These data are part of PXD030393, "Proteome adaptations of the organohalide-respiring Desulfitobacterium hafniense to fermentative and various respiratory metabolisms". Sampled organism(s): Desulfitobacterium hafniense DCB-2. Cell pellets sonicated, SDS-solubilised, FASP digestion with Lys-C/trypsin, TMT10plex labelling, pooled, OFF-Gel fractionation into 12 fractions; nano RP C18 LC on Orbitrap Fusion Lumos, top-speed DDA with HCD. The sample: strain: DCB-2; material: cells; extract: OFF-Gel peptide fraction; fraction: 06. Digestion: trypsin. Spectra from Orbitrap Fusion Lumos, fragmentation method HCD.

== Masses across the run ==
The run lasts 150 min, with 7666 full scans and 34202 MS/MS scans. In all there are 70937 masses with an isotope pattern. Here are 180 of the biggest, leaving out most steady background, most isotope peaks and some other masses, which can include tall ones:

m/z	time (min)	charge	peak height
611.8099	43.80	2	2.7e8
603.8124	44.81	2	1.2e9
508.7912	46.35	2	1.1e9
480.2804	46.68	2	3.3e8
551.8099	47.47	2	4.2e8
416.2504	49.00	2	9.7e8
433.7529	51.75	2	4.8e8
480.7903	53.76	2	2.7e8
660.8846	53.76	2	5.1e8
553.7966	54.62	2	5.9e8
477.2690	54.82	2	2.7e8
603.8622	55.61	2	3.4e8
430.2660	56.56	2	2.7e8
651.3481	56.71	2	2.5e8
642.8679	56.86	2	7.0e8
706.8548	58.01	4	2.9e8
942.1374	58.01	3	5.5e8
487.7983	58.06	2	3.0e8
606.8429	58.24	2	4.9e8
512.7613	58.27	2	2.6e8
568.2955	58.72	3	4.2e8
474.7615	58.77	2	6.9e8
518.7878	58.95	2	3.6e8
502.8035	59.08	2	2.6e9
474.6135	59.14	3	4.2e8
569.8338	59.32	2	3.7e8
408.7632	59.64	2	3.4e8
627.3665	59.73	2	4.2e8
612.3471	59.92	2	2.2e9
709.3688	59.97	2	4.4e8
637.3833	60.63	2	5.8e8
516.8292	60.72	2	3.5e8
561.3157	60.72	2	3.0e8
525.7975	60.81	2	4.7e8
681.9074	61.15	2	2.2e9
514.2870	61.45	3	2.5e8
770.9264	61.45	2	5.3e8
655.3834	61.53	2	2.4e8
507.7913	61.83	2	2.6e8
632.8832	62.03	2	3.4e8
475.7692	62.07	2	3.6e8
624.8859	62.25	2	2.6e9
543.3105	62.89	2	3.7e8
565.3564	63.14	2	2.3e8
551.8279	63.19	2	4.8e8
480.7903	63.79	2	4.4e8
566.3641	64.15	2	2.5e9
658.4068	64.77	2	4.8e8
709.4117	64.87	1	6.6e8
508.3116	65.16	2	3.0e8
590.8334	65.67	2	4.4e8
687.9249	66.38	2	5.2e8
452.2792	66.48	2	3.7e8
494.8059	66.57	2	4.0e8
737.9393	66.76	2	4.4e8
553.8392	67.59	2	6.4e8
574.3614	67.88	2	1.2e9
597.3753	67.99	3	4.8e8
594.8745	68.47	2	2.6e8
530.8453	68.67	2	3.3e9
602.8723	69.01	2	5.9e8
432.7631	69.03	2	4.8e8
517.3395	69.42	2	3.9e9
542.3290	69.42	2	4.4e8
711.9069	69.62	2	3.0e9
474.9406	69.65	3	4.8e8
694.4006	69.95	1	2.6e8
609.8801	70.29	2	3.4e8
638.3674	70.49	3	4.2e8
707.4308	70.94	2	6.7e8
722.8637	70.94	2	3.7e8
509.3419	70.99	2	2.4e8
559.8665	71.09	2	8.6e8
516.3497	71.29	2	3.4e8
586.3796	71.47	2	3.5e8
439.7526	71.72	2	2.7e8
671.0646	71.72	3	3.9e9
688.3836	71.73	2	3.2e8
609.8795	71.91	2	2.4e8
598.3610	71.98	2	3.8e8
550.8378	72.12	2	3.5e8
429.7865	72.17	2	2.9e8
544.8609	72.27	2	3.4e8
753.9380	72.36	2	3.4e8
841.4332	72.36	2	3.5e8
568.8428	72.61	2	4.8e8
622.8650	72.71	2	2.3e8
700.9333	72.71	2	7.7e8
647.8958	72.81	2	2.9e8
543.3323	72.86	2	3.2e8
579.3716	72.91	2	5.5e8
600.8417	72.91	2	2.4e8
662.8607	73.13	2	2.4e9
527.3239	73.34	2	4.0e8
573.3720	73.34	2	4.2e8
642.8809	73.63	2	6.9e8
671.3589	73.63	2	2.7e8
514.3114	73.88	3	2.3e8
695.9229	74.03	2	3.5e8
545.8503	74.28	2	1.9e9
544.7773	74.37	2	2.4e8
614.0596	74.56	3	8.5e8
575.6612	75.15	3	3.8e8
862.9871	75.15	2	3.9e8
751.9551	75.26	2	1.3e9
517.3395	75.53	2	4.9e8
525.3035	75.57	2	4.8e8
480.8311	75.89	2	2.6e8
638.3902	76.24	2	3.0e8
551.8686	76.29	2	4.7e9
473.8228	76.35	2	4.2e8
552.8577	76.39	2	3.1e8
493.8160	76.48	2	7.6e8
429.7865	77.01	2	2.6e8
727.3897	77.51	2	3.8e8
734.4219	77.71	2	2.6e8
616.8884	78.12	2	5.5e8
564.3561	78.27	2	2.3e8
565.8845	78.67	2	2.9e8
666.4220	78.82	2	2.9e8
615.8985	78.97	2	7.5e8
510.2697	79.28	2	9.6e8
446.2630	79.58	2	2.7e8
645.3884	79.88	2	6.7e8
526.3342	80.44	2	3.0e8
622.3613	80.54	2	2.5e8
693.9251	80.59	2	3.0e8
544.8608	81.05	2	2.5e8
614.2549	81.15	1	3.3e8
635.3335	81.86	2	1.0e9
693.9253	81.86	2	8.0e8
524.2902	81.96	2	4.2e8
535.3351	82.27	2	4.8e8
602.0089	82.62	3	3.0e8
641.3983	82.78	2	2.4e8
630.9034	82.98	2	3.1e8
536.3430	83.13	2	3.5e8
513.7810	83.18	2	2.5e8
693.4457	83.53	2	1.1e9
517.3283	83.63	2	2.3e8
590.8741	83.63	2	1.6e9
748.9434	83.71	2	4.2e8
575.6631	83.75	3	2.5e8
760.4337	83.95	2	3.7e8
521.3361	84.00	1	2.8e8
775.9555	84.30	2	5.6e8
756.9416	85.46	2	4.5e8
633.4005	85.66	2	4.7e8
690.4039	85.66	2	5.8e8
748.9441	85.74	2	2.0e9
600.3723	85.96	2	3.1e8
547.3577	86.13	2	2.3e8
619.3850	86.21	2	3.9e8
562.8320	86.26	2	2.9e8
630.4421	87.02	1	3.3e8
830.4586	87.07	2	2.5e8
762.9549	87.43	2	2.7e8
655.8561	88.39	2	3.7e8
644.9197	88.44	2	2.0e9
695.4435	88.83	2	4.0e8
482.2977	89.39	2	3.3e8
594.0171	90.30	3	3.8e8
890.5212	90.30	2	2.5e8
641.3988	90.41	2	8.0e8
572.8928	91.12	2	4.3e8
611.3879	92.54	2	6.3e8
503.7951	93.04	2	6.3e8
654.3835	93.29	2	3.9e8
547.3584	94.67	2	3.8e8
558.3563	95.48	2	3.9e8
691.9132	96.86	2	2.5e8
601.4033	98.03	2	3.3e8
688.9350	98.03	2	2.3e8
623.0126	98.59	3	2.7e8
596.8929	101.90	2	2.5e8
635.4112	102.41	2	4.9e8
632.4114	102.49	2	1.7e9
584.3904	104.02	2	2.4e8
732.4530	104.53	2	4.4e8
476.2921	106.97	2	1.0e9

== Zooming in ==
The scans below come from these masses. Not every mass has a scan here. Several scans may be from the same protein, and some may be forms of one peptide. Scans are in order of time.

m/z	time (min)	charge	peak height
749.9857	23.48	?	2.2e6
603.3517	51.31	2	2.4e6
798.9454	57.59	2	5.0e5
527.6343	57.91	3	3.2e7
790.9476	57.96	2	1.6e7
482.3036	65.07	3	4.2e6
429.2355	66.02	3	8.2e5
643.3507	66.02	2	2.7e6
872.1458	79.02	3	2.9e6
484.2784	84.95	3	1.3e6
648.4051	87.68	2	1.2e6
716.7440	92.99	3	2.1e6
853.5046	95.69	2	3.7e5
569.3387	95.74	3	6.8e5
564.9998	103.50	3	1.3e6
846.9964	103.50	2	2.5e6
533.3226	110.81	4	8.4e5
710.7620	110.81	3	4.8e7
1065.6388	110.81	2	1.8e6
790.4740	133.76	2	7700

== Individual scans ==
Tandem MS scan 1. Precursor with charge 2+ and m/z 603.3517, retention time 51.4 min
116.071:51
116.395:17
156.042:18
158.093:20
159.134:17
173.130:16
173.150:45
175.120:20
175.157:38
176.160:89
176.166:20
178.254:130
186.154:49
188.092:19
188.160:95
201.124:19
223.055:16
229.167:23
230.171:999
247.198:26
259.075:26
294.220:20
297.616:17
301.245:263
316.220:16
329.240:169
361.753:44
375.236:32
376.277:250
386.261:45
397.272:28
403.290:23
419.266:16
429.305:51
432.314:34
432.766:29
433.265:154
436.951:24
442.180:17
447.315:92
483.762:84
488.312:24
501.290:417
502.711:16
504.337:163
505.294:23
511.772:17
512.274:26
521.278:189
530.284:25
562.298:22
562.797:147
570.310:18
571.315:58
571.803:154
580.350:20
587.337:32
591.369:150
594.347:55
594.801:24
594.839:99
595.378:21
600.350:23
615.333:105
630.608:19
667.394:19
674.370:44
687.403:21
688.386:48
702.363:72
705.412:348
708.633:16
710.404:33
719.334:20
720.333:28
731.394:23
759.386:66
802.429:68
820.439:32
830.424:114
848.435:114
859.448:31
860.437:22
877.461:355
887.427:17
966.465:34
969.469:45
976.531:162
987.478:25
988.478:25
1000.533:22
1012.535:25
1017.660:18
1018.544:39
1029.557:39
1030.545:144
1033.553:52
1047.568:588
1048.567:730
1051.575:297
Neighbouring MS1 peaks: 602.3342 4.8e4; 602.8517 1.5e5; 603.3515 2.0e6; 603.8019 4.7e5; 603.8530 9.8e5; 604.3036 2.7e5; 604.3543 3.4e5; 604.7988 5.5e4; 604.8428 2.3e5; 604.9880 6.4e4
Putative peptide: (+229.16)-VGDNSGAK(+229.16) - very strong, 99%
Source protein: Large ribosomal subunit protein uL14 (rplN, B8G1X6)
Labelled peaks: 376.277 y1 +K(+229.16); 447.315 y2 +A; 504.337 y3 +G; 591.369 y4 +S; 705.412 y5 +N; 820.439 y6 +D; 877.461 y7 +G; 329.240 b1 +(+229.16)-V; 386.261 b2 +G; 501.290 b3 +D; 615.333 b4 +N; 702.363 b5 +S; 759.386 b6 +G; 830.424 b7 +A; 429.305 y2-H2O; 687.403 y5-H2O; 688.386 y5-NH3; 802.429 y6-H2O; 859.448 y7-H2O; 860.437 y7-NH3; 301.245 a1; 587.337 a4; 674.370 a5; 731.394 a6; 594.347 precursor-H2O++; 594.839 precursor-NH3++; 230.171 intact tag

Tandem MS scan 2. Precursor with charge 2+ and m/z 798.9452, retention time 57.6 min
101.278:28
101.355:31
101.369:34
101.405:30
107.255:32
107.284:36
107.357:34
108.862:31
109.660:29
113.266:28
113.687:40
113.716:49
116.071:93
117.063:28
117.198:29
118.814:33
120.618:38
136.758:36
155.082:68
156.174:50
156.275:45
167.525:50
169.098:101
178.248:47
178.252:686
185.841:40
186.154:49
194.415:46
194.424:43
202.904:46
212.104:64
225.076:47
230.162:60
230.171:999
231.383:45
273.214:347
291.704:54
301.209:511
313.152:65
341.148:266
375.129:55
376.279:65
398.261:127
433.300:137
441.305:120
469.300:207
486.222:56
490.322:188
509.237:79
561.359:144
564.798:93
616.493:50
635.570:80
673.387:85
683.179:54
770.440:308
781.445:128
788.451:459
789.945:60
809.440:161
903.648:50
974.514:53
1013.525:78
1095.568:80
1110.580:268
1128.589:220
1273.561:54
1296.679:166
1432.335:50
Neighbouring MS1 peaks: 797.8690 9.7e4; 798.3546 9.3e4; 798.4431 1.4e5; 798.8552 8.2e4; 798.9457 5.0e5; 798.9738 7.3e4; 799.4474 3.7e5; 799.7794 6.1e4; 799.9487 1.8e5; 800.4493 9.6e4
Putative peptide: (+229.16)-APAPGGEP(+15.99)NAGGK(+229.16) - moderate, 75%
Source protein: Extracellular ligand-binding receptor (Dhaf_4926, B8G0I4), if the peptide is right
Labelled peaks: 376.279 y1 +K(+229.16); 433.300 y2 +G; 490.322 y3 +G; 561.359 y4 +A; 788.451 y6 +P(+15.99)N; 974.514 y8 +GE; 1128.589 y10 +PG; 564.798 y10++; 1296.679 y12 +PA; 301.209 b1 +(+229.16)-A; 398.261 b2 +P; 469.300 b3 +A; 809.440 b7; 1013.525 y9-H2O; 1110.580 y10-H2O; 273.214 a1; 441.305 a3; 781.445 a7; 789.945 precursor-H2O++; 155.082 int. PG; 169.098 int. PA; 212.104 int. PGG; 341.148 int. PGGE; 509.237 int. PAPGGE; 230.171 intact tag

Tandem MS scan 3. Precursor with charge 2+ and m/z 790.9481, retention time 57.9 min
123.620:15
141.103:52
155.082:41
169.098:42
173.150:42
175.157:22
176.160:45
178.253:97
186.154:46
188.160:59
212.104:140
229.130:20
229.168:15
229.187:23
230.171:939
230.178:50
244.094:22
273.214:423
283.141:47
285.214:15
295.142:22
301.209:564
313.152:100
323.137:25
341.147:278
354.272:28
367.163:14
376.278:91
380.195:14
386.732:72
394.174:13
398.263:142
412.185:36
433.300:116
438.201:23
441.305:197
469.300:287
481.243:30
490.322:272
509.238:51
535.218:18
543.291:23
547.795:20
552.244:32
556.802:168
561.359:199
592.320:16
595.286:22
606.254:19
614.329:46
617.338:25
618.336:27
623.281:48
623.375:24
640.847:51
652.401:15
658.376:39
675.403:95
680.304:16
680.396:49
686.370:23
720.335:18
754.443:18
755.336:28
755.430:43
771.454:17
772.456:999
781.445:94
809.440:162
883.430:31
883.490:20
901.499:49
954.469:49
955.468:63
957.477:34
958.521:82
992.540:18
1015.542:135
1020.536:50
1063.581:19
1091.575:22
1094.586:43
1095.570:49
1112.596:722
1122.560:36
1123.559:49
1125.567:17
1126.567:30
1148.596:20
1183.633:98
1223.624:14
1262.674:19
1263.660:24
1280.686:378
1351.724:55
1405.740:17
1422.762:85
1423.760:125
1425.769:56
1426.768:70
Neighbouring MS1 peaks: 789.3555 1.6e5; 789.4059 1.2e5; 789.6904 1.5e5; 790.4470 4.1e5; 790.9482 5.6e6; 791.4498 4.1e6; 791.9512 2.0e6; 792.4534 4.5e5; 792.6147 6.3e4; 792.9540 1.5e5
Putative peptide: (+229.16)-APAPGGEPNAGGK(+229.16) - very strong, 99%
Source protein: Extracellular ligand-binding receptor (Dhaf_4926, B8G0I4)
Labelled peaks: 376.278 y1 +K(+229.16); 433.300 y2 +G; 490.322 y3 +G; 561.359 y4 +A; 675.403 y5 +N; 772.456 y6 +P; 386.732 y6++; 901.499 y7 +E; 958.521 y8 +G; 1015.542 y9 +G; 1112.596 y10 +P; 556.802 y10++; 1183.633 y11 +A; 592.320 y11++; 1280.686 y12 +P; 640.847 y12++; 301.209 b1 +(+229.16)-A; 398.263 b2 +P; 469.300 b3 +A; 623.375 b5 +PG; 680.396 b6 +G; 809.440 b7 +E; 1020.536 b9 +PN; 1091.575 b10 +A; 1148.596 b11 +G; 658.376 y5-NH3; 755.430 y6-NH3; 883.490 y7-H2O; 1094.586 y10-H2O; 1095.570 y10-NH3; 547.795 y10-H2O++; 1262.674 y12-H2O; 1263.660 y12-NH3; 273.214 a1; 441.305 a3; 652.401 a6; 781.445 a7; 992.540 a9; 1063.581 a10; 141.103 int. PA-CO; 155.082 int. PG; 169.098 int. PA; 212.104 int. PN; 244.094 int. GGE; 283.141 int. PNA; 323.137 int. EPN-H2O; 341.147 int. EPN; 380.195 int. PAPGG; 412.185 int. EPNA; 438.201 int. PGGEP; 509.238 int. PAPGGE; 552.244 int. PGGEPN; 230.171 intact tag

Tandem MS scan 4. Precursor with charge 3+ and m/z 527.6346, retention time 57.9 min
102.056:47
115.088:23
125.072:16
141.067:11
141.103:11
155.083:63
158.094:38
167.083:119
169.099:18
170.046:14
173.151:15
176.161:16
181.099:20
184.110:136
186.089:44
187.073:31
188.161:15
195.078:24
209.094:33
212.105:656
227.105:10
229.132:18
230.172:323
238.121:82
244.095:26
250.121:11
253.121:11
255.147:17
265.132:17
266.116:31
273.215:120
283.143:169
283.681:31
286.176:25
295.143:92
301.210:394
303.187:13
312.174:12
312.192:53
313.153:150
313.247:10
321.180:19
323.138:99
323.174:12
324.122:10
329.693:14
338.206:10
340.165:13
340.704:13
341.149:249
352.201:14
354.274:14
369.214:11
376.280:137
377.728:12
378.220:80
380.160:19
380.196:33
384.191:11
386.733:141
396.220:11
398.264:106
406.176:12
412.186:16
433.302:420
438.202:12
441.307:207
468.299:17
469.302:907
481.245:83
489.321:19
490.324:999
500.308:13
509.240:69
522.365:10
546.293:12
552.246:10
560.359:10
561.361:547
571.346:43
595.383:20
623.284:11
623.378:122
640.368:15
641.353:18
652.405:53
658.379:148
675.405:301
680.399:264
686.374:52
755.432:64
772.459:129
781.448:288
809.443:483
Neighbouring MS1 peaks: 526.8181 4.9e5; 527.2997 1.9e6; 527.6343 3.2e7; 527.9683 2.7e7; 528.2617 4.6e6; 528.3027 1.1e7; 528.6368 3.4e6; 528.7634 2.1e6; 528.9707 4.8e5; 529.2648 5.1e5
Same neutral mass as scan 3, at another charge and at about the same time. Recurring here: that scan's b7, y1, y2, y3, y4, y5, y6 and y6++.
Putative peptide: (+229.16)-APAPGGEPNAGGK(+229.16) - very strong, 99%
Source protein: Extracellular ligand-binding receptor (Dhaf_4926, B8G0I4)
Labelled peaks: 376.280 y1 +K(+229.16); 433.302 y2 +G; 490.324 y3 +G; 561.361 y4 +A; 675.405 y5 +N; 338.206 y5++; 772.459 y6 +P; 386.733 y6++; 301.210 b1 +(+229.16)-A; 398.264 b2 +P; 469.302 b3 +A; 623.378 b5 +PG; 680.399 b6 +G; 809.443 b7 +E; 658.379 y5-NH3; 329.693 y5-NH3++; 755.432 y6-NH3; 378.220 y6-NH3++; 273.215 a1; 441.307 a3; 595.383 a5; 652.405 a6; 781.448 a7; 141.103 int. PA-CO; 155.083 int. PG; 158.094 int. NA-CO; 169.099 int. PA; 184.110 int. PN-CO; 186.089 int. NA; 187.073 int. GE; 209.094 int. EP-H2O; 212.105 int. PN; 227.105 int. EP; 244.095 int. GGE; 283.143 int. PNA; 323.138 int. EPN-H2O; 323.174 int. PAPG; 340.165 int. PNAG; 341.149 int. EPN; 380.196 int. PAPGG; 412.186 int. EPNA; 438.202 int. PGGEP; 509.240 int. PAPGGE; 552.246 int. PGGEPN; 102.056 imm E; 230.172 intact tag

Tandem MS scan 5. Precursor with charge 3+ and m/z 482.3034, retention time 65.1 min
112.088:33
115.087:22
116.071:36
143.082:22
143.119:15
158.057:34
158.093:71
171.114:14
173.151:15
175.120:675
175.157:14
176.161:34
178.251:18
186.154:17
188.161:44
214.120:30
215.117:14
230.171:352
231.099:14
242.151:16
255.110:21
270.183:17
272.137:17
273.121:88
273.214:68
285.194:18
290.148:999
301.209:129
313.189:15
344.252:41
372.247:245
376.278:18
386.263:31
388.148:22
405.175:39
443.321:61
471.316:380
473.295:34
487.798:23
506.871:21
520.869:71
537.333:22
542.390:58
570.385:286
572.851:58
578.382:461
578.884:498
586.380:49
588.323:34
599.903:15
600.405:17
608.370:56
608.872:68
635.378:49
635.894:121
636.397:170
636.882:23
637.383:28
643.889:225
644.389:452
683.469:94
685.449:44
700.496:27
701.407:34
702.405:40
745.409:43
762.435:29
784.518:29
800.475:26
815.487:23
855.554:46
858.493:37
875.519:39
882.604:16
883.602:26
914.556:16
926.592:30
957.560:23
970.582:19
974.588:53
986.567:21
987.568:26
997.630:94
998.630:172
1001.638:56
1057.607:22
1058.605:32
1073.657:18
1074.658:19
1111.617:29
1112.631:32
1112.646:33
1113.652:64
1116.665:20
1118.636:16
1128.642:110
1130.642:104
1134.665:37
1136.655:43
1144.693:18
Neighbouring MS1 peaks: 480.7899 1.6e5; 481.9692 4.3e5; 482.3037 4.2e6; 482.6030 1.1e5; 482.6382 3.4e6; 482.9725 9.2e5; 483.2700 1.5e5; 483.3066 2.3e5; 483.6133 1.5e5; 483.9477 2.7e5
Putative peptide: (+229.16)-AAVVIK(+229.16)DDR - very strong, 99%
Source protein: Large ribosomal subunit protein uL14 (rplN, B8G1X6)
Labelled peaks: 175.120 y1 +R; 290.148 y2 +D; 405.175 y3 +D; 762.435 y4 +K(+229.16); 875.519 y5 +I; 974.588 y6 +V; 487.798 y6++; 1073.657 y7 +V; 537.333 y7++; 1144.693 y8 +A; 572.851 y8++; 301.209 b1 +(+229.16)-A; 372.247 b2 +A; 471.316 b3 +V; 570.385 b4 +V; 683.469 b5 +I; 520.869 b6++ +K(+229.16); 578.382 b7++ +D; 635.894 b8++ +D; 158.093 y1-NH3; 272.137 y2-H2O; 273.121 y2-NH3; 388.148 y3-NH3; 745.409 y4-NH3; 858.493 y5-NH3; 957.560 y6-NH3; 273.214 a1; 344.252 a2; 443.321 a3; 542.390 a4; 143.119 int. AV-CO; 171.114 int. AV; 270.183 int. AVV; 473.295 int. K(+229.16)D; 586.380 int. IK(+229.16)D; 588.323 int. K(+229.16)DD; 685.449 int. VIK(+229.16)D; 701.407 int. IK(+229.16)DD; 112.088 imm R-NH3; 230.171 intact tag; 578.884 b7++ isotope; 636.397 b8++ isotope; 1074.658 y7 isotope

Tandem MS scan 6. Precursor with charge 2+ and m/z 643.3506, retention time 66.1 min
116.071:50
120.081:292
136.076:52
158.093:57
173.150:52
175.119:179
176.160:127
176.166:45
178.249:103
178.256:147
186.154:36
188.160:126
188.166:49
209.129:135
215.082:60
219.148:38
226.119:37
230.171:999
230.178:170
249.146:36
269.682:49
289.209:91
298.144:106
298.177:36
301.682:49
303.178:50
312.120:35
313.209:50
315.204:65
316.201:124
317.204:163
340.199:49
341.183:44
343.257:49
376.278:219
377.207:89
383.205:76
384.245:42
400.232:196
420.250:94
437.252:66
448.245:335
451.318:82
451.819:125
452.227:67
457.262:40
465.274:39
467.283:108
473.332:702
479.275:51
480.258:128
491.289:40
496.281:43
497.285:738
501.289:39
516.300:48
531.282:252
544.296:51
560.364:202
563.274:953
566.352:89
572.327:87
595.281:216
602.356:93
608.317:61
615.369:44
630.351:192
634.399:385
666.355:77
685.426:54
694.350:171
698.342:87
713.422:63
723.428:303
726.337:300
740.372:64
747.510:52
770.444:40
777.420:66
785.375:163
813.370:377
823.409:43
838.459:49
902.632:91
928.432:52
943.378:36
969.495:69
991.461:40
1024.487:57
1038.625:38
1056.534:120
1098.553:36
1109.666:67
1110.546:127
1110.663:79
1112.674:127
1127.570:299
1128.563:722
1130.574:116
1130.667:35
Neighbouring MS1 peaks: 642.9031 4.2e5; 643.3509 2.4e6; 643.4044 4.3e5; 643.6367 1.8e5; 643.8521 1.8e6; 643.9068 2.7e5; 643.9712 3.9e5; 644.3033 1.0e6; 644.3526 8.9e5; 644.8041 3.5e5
Putative peptide: (+229.16)-SMDYSPK(+229.16) - very strong, 99%
Source protein: Extracellular ligand-binding receptor (Dhaf_4926, B8G0I4)
Labelled peaks: 376.278 y1 +K(+229.16); 473.332 y2 +P; 560.364 y3 +S; 723.428 y4 +Y; 838.459 y5 +D; 969.495 y6 +M; 317.204 b1 +(+229.16)-S; 448.245 b2 +M; 563.274 b3 +D; 726.337 b4 +Y; 813.370 b5 +S; 289.209 a1; 420.250 a2; 698.342 a4; 785.375 a5; 136.076 imm Y; 230.171 intact tag

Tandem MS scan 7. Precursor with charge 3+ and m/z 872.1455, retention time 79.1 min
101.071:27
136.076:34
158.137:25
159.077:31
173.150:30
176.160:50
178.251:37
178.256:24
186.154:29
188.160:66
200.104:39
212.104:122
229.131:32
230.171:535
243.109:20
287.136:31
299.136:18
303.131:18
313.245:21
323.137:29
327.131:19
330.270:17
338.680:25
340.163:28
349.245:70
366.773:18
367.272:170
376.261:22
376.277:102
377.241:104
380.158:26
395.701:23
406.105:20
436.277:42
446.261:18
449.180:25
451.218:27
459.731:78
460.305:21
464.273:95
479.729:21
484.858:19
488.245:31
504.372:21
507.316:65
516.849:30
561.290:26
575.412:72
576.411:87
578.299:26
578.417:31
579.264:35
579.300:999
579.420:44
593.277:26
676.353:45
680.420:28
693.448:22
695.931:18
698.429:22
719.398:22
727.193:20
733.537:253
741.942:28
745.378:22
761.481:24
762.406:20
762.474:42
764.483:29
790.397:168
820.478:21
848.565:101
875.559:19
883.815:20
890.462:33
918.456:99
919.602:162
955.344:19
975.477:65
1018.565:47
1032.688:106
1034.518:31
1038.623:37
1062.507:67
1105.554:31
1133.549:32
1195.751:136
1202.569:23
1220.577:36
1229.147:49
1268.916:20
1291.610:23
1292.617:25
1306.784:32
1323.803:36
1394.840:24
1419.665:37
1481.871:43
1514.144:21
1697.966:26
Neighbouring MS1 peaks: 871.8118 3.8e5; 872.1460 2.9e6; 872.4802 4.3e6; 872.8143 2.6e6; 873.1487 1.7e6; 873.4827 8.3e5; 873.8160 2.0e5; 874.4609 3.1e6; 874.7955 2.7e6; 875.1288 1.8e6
Putative peptide: (+229.16)-FSDPNQGSASAQYIADK(+229.16)K(+229.16) - very strong, 99%
Source protein: Extracellular ligand-binding receptor (Dhaf_4926, B8G0I4)
Labelled peaks: 376.277 y1 +K(+229.16); 733.537 y2 +K(+229.16); 367.272 y2++; 848.565 y3 +D; 919.602 y4 +A; 460.305 y4++; 1032.688 y5 +I; 516.849 y5++; 1195.751 y6 +Y; 1323.803 y7 +Q; 1394.840 y8 +A; 1481.871 y9 +S; 820.478 y11++ +SA; 1018.565 y15++; 377.241 b1 +(+229.16)-F; 464.273 b2 +S; 579.300 b3 +D; 676.353 b4 +P; 790.397 b5 +N; 918.456 b6 +Q; 975.477 b7 +G; 1062.507 b8 +S; 1133.549 b9 +A; 1220.577 b10 +S; 1291.610 b11 +A; 1419.665 b12 +Q; 1306.784 y7-NH3; 446.261 b2-H2O; 561.290 b3-H2O; 1202.569 b10-H2O; 349.245 a1; 436.277 a2; 762.406 a5; 890.462 a6; 1034.518 a8; 1105.554 a9; 159.077 int. SA; 200.104 int. AQ; 212.104 int. PN; 243.109 int. NQ; 287.136 int. SAQ; 303.131 int. GSAS; 327.131 int. DPN; 340.163 int. PNQ; 101.071 imm Q; 136.076 imm Y; 230.171 intact tag; 1292.617 b11 isotope

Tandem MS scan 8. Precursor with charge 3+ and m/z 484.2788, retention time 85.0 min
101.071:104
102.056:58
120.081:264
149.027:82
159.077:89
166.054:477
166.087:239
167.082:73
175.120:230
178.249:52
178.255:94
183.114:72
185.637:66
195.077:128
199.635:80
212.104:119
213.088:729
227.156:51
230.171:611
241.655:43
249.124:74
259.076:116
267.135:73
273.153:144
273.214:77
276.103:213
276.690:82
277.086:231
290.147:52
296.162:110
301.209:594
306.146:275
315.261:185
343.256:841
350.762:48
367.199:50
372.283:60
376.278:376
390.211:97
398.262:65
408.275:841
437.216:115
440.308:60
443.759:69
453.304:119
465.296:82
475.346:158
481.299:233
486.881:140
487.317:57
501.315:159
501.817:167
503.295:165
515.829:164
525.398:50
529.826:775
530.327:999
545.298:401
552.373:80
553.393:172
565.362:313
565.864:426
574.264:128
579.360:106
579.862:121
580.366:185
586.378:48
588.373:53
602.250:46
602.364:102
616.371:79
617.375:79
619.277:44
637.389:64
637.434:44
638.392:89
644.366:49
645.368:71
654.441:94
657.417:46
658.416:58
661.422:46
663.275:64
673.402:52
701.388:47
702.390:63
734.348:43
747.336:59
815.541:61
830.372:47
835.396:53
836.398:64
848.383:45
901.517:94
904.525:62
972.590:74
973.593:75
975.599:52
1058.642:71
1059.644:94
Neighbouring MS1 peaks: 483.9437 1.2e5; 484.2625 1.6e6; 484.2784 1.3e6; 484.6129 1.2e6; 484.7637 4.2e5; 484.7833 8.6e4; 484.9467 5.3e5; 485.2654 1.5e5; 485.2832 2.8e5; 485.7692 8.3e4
Putative peptide: (+229.16)-LK(+229.16)DWGVQM(+15.99) - very strong, 99%
Source protein: Extracellular ligand-binding receptor (Dhaf_4926, B8G0I4)
Labelled peaks: 166.054 y1 +M(+15.99); 343.256 b1 +(+229.16)-L; 350.762 b2++ +K(+229.16); 815.541 b3 +D; 408.275 b3++; 501.315 b4++ +W; 1058.642 b5 +G; 529.826 b5++; 579.360 b6++ +V; 102.056 y1-CH4SO; 276.103 y2-H2O; 277.086 y2-NH3; 315.261 a1; 101.071 imm Q; 230.171 intact tag; 501.817 b4++ isotope; 530.327 b5++ isotope; 579.862 b6++ isotope; 1059.644 b5 isotope

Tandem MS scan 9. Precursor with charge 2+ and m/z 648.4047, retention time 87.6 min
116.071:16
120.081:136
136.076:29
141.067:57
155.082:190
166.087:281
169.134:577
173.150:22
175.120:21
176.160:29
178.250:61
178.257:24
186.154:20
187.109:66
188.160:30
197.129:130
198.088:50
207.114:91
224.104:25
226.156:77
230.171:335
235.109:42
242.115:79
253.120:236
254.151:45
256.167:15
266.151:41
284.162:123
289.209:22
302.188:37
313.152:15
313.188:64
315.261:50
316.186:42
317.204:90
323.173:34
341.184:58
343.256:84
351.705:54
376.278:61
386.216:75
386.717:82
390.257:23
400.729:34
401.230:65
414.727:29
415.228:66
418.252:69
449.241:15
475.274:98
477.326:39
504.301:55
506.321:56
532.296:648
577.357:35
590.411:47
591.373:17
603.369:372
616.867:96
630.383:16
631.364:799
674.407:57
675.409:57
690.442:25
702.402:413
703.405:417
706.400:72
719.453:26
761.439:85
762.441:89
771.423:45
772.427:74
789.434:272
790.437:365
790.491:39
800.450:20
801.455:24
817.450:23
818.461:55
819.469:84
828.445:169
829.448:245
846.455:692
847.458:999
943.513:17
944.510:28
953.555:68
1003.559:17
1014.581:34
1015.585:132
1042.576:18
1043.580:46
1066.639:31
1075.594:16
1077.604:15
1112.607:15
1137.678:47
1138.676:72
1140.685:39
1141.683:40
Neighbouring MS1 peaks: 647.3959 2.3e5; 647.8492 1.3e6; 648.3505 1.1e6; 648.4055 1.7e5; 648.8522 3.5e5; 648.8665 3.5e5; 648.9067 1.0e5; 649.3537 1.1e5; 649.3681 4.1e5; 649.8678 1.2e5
Putative peptide: (+229.16)-LYAELTK(+229.16) - strong, 90%
Source protein: Prokaryotic membrane lipoprotein lipid attachment site profile (Dhaf_0501, B8FU19)
Labelled peaks: 376.278 y1 +K(+229.16); 477.326 y2 +T; 590.411 y3 +L; 719.453 y4 +E; 790.491 y5 +A; 953.555 y6 +Y; 343.256 b1 +(+229.16)-L; 506.321 b2 +Y; 577.357 b3 +A; 706.400 b4 +E; 315.261 a1; 136.076 imm Y; 230.171 intact tag

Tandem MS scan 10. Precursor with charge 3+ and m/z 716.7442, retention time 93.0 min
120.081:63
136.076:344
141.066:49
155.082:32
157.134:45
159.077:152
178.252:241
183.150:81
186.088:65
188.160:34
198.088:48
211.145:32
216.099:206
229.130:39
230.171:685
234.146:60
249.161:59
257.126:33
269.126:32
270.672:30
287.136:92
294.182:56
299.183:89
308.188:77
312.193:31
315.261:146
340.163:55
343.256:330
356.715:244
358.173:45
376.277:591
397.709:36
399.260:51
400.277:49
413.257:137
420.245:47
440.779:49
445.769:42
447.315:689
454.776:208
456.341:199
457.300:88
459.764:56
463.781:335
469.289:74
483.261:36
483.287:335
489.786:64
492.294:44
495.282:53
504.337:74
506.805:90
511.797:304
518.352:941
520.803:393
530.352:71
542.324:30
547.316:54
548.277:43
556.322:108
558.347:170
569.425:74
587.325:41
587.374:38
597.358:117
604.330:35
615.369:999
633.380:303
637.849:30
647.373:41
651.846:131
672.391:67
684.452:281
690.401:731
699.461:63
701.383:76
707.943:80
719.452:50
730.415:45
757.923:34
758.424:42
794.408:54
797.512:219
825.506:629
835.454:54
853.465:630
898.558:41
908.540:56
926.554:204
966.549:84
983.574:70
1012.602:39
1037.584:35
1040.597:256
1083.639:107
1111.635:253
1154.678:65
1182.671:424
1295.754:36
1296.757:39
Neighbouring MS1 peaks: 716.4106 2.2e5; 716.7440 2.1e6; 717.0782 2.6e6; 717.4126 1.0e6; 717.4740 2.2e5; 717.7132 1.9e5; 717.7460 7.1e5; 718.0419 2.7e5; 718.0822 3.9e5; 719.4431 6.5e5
Putative peptide: (+229.16)-IGGTGPLTGGAAIYGN(+0.98)AAK(+229.16) - very strong, 99%
Source protein: Extracellular ligand-binding receptor (Dhaf_4926, B8G0I4)
Labelled peaks: 376.277 y1 +K(+229.16); 447.315 y2 +A; 518.352 y3 +A; 633.380 y4 +N(+0.98); 690.401 y5 +G; 853.465 y6 +Y; 966.549 y7 +I; 1037.584 y8 +A; 343.256 b1 +(+229.16)-I; 400.277 b2 +G; 457.300 b3 +G; 558.347 b4 +T; 615.369 b5 +G; 825.506 b7 +PL; 926.554 b8 +T; 983.574 b9 +G; 1040.597 b10 +G; 1111.635 b11 +A; 1182.671 b12 +A; 1295.754 b13 +I; 758.424 y14-H2O++; 597.358 b5-H2O; 908.540 b8-H2O; 315.261 a1; 530.352 a4; 587.374 a5; 797.512 a7; 898.558 a8; 1012.602 a10; 1083.639 a11; 1154.678 a12; 141.066 int. GT-H2O; 155.082 int. GP; 159.077 int. GT; 183.150 int. PL-CO; 186.088 int. GGA; 198.088 int. GGT-H2O; 211.145 int. PL; 216.099 int. GGT; 257.126 int. GGAA; 287.136 int. TGGA; 294.182 int. PLT-H2O; 312.193 int. PLT; 136.076 imm Y; 230.171 intact tag; 1296.757 b13 isotope

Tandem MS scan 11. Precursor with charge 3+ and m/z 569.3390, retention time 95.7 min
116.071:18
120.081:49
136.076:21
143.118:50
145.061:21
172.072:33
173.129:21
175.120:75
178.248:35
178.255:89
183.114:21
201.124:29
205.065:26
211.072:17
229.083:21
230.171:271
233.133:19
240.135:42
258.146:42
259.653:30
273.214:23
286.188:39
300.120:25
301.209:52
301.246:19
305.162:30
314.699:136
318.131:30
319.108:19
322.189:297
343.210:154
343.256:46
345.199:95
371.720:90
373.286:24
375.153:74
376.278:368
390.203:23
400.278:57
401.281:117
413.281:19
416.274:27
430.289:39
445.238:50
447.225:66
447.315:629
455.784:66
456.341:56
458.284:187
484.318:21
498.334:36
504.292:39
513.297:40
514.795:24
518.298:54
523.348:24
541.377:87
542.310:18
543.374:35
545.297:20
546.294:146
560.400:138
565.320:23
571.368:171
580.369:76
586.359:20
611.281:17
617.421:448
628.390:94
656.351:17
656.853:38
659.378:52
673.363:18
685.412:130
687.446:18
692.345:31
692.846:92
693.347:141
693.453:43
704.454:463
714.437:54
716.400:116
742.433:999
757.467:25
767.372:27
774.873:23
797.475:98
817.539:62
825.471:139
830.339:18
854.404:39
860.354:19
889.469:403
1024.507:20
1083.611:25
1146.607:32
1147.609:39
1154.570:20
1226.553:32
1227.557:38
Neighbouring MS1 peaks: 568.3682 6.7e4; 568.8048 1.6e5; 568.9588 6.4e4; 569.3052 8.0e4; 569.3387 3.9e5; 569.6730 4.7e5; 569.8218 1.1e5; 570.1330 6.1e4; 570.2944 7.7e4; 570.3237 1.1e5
Putative peptide: (+229.16)-DLLGGGM(+15.99)ISGLAK(+229.16) - very strong, 99%
Source protein: Uncharacterized protein (Dhaf_2679, B8FW93)
Labelled peaks: 376.278 y1 +K(+229.16); 447.315 y2 +A; 560.400 y3 +L; 617.421 y4 +G; 704.454 y5 +S; 817.539 y6 +I; 345.199 b1 +(+229.16)-D; 458.284 b2 +L; 571.368 b3 +L; 628.390 b4 +G; 685.412 b5 +G; 742.433 b6 +G; 889.469 b7 +M(+15.99); 1146.607 b10 +ISG; 825.471 b7-CH4SO; 430.289 a2; 543.374 a3; 714.437 a6; 145.061 int. SG; 172.072 int. GGG; 173.129 int. IS-CO; 183.114 int. IS-H2O; 201.124 int. IS; 205.065 int. GM(+15.99); 240.135 int. ISG-H2O; 258.146 int. ISG; 319.108 int. GGGM(+15.99); 230.171 intact tag; 1147.609 b10 isotope

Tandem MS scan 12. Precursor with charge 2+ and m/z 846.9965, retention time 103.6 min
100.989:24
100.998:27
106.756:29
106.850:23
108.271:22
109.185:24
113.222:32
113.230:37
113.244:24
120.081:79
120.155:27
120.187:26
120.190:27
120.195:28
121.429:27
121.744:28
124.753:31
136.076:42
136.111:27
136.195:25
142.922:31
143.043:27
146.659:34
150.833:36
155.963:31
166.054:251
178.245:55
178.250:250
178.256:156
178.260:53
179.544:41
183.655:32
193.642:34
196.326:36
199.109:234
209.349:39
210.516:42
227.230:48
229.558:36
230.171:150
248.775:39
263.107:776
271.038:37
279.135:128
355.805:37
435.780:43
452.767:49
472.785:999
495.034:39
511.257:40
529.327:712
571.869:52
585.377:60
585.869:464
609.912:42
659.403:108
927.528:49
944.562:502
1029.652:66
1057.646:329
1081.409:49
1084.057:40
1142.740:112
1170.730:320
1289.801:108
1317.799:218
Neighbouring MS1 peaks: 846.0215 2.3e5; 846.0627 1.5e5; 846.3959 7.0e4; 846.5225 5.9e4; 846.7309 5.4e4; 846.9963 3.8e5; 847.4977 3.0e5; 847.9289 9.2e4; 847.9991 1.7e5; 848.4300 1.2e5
Putative peptide: (+229.16)-K(+229.16)NGADLIFLPM(+15.99) - strong, 95%
Source protein: Extracellular ligand-binding receptor (Dhaf_4926, B8G0I4)
Labelled peaks: 166.054 y1 +M(+15.99); 263.107 y2 +P; 944.562 b5; 472.785 b5++; 1057.646 b6 +L; 529.327 b6++; 1170.730 b7 +I; 585.869 b7++; 1317.799 b8 +F; 659.403 b8++; 199.109 y2-CH4SO; 927.528 b5-NH3; 1029.652 a6; 1142.740 a7; 1289.801 a8; 120.081 imm F; 230.171 intact tag

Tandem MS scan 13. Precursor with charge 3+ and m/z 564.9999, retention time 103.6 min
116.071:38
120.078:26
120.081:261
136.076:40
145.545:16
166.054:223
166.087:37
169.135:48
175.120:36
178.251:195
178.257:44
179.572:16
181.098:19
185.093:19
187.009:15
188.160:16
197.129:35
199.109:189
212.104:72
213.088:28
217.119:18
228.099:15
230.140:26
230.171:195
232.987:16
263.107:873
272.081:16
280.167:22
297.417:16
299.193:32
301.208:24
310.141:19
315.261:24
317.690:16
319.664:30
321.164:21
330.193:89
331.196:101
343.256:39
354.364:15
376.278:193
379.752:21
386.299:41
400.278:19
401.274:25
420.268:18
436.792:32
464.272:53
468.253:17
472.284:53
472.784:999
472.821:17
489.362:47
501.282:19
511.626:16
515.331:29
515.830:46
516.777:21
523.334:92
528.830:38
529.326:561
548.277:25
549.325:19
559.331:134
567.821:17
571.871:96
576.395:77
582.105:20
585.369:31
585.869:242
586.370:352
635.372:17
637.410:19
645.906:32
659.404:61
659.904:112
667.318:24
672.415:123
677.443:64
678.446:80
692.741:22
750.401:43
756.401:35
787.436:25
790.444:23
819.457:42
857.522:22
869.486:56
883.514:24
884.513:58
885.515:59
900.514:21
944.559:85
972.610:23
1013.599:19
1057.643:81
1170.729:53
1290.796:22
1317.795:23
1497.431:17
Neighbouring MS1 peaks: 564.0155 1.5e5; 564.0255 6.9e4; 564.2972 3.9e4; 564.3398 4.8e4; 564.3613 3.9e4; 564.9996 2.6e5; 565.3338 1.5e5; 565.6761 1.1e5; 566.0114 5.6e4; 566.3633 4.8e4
The same neutral mass as scan 12, in a different charge state and at about the same time. Recurring here: scan 12's b6, b6++, b7, b7++, b8, b8++, y1 and y2.
Putative peptide: (+229.16)-K(+229.16)NGADLIFLPM(+15.99) - very strong, 98%
Source protein: Extracellular ligand-binding receptor (Dhaf_4926, B8G0I4)
Labelled peaks: 166.054 y1 +M(+15.99); 263.107 y2 +P; 379.752 b3++ +(+229.16)-K(+229.16)NG; 944.559 b5 +AD; 472.784 b5++; 1057.643 b6 +L; 529.326 b6++; 1170.729 b7 +I; 585.869 b7++; 1317.795 b8 +F; 659.404 b8++; 199.109 y2-CH4SO; 464.272 b5-NH3++; 120.081 imm F; 230.171 intact tag

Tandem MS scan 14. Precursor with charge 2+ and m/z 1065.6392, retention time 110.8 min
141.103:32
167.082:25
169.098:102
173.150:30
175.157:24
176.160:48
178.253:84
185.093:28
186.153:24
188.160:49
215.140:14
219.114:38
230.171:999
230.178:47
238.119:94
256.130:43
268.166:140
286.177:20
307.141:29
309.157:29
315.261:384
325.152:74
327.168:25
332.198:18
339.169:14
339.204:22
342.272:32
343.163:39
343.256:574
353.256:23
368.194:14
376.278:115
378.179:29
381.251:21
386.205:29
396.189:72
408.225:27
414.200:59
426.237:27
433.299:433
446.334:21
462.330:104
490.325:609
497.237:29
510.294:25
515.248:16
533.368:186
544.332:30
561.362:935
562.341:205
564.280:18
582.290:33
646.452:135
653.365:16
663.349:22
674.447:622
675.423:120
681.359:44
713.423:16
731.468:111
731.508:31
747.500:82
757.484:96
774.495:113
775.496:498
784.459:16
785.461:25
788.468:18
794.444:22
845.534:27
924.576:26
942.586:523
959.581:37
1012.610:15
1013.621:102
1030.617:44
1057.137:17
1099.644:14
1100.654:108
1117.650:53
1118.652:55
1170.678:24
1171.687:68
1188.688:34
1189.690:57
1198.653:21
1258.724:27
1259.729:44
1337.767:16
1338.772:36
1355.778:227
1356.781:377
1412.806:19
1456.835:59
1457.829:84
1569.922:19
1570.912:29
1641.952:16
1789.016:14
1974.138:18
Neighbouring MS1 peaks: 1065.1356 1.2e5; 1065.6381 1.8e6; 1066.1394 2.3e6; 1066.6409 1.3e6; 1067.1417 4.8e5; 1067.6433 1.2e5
Putative peptide: (+229.16)-IFALTPSASAPAVIEGK(+229.16) - very strong, 99%
Source protein: Extracellular ligand-binding receptor (Dhaf_4926, B8G0I4)
Labelled peaks: 376.278 y1 +K(+229.16); 433.299 y2 +G; 562.341 y3 +E; 675.423 y4 +I; 774.495 y5 +V; 845.534 y6 +A; 942.586 y7 +P; 1013.621 y8 +A; 1100.654 y9 +S; 1171.687 y10 +A; 1258.724 y11 +S; 1355.778 y12 +P; 1456.835 y13 +T; 1569.922 y14 +L; 785.461 y14++; 343.256 b1 +(+229.16)-I; 490.325 b2 +F; 561.362 b3 +A; 674.447 b4 +L; 775.496 b5 +T; 959.581 b7 +PS; 1030.617 b8 +A; 1117.650 b9 +S; 1188.688 b10 +A; 1356.781 b12 +PA; 544.332 y3-H2O; 924.576 y7-H2O; 1337.767 y12-H2O; 757.484 b5-H2O; 1012.610 b8-H2O; 1099.644 b9-H2O; 1170.678 b10-H2O; 1338.772 b12-H2O; 315.261 a1; 462.330 a2; 533.368 a3; 646.452 a4; 747.500 a5; 141.103 int. AP-CO; 167.082 int. PS-H2O; 169.098 int. AP; 185.093 int. PS; 215.140 int. LT; 219.114 int. FA; 238.119 int. PSA-H2O; 256.130 int. PSA; 268.166 int. PAV; 286.177 int. ALT; 327.168 int. ASAP; 332.198 int. FAL; 339.204 int. APAV; 343.163 int. PSAS; 381.251 int. PAVI; 414.200 int. PSASA; 510.294 int. PAVIE; 230.171 intact tag; 1118.652 b9 isotope; 1457.829 y13 isotope

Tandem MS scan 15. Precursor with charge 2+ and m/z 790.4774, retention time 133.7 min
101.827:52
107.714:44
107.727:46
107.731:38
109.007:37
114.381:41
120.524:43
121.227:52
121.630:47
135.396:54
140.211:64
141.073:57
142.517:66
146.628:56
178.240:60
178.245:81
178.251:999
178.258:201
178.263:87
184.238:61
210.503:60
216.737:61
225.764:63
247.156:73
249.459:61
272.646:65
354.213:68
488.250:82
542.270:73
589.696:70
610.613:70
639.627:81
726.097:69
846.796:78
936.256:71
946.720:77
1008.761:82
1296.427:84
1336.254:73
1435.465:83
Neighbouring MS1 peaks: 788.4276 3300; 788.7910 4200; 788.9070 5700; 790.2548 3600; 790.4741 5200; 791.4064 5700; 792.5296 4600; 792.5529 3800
Putative peptide: unassigned

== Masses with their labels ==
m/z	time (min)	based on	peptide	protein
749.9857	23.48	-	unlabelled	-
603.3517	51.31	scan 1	(+229.16)-VGDNSGAK(+229.16)	rplN
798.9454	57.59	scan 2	(+229.16)-APAPGGEP(+15.99)NAGGK(+229.16) (uncertain)	Extracellular ligand-binding receptor (B8G0I4), if the peptide is right
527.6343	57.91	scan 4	(+229.16)-APAPGGEPNAGGK(+229.16)	Extracellular ligand-binding receptor (B8G0I4)
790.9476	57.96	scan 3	(+229.16)-APAPGGEPNAGGK(+229.16)	Extracellular ligand-binding receptor (B8G0I4)
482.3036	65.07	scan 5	(+229.16)-AAVVIK(+229.16)DDR	rplN
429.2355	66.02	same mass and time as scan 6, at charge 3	(+229.16)-SMDYSPK(+229.16)	Extracellular ligand-binding receptor (B8G0I4)
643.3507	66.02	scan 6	(+229.16)-SMDYSPK(+229.16)	Extracellular ligand-binding receptor (B8G0I4)
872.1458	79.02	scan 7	(+229.16)-FSDPNQGSASAQYIADK(+229.16)K(+229.16)	Extracellular ligand-binding receptor (B8G0I4)
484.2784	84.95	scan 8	(+229.16)-LK(+229.16)DWGVQM(+15.99)	Extracellular ligand-binding receptor (B8G0I4)
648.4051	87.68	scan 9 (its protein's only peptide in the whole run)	(+229.16)-LYAELTK(+229.16)	Prokaryotic membrane lipoprotein lipid attachment site profile (B8FU19) (rests on one peptide)
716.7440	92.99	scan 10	(+229.16)-IGGTGPLTGGAAIYGN(+0.98)AAK(+229.16)	Extracellular ligand-binding receptor (B8G0I4)
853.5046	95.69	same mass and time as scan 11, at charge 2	(+229.16)-DLLGGGM(+15.99)ISGLAK(+229.16)	Uncharacterized protein (B8FW93)
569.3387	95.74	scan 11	(+229.16)-DLLGGGM(+15.99)ISGLAK(+229.16)	Uncharacterized protein (B8FW93)
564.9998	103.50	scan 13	(+229.16)-K(+229.16)NGADLIFLPM(+15.99)	Extracellular ligand-binding receptor (B8G0I4)
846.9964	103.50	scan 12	(+229.16)-K(+229.16)NGADLIFLPM(+15.99)	Extracellular ligand-binding receptor (B8G0I4)
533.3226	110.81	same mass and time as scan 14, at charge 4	(+229.16)-IFALTPSASAPAVIEGK(+229.16)	Extracellular ligand-binding receptor (B8G0I4)
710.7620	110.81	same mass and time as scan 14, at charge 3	(+229.16)-IFALTPSASAPAVIEGK(+229.16)	Extracellular ligand-binding receptor (B8G0I4)
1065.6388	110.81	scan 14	(+229.16)-IFALTPSASAPAVIEGK(+229.16)	Extracellular ligand-binding receptor (B8G0I4)
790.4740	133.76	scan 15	unlabelled	-

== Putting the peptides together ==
- Scans 1 and 5: 2 peptides of Large ribosomal subunit protein uL14 (rplN, B8G1X6). These scans cover residues 10-17 and 83-91 of its 122 residues.
- Scans 3, 4, 6, 7, 8, 10, 12, 13 and 14: 7 peptides of Extracellular ligand-binding receptor (Dhaf_4926, B8G0I4). These scans cover residues 27-39, 49-67, 106-113, 135-151, 159-176, 233-243 and 257-263 of its 396 residues. Scan 2 may belong here too.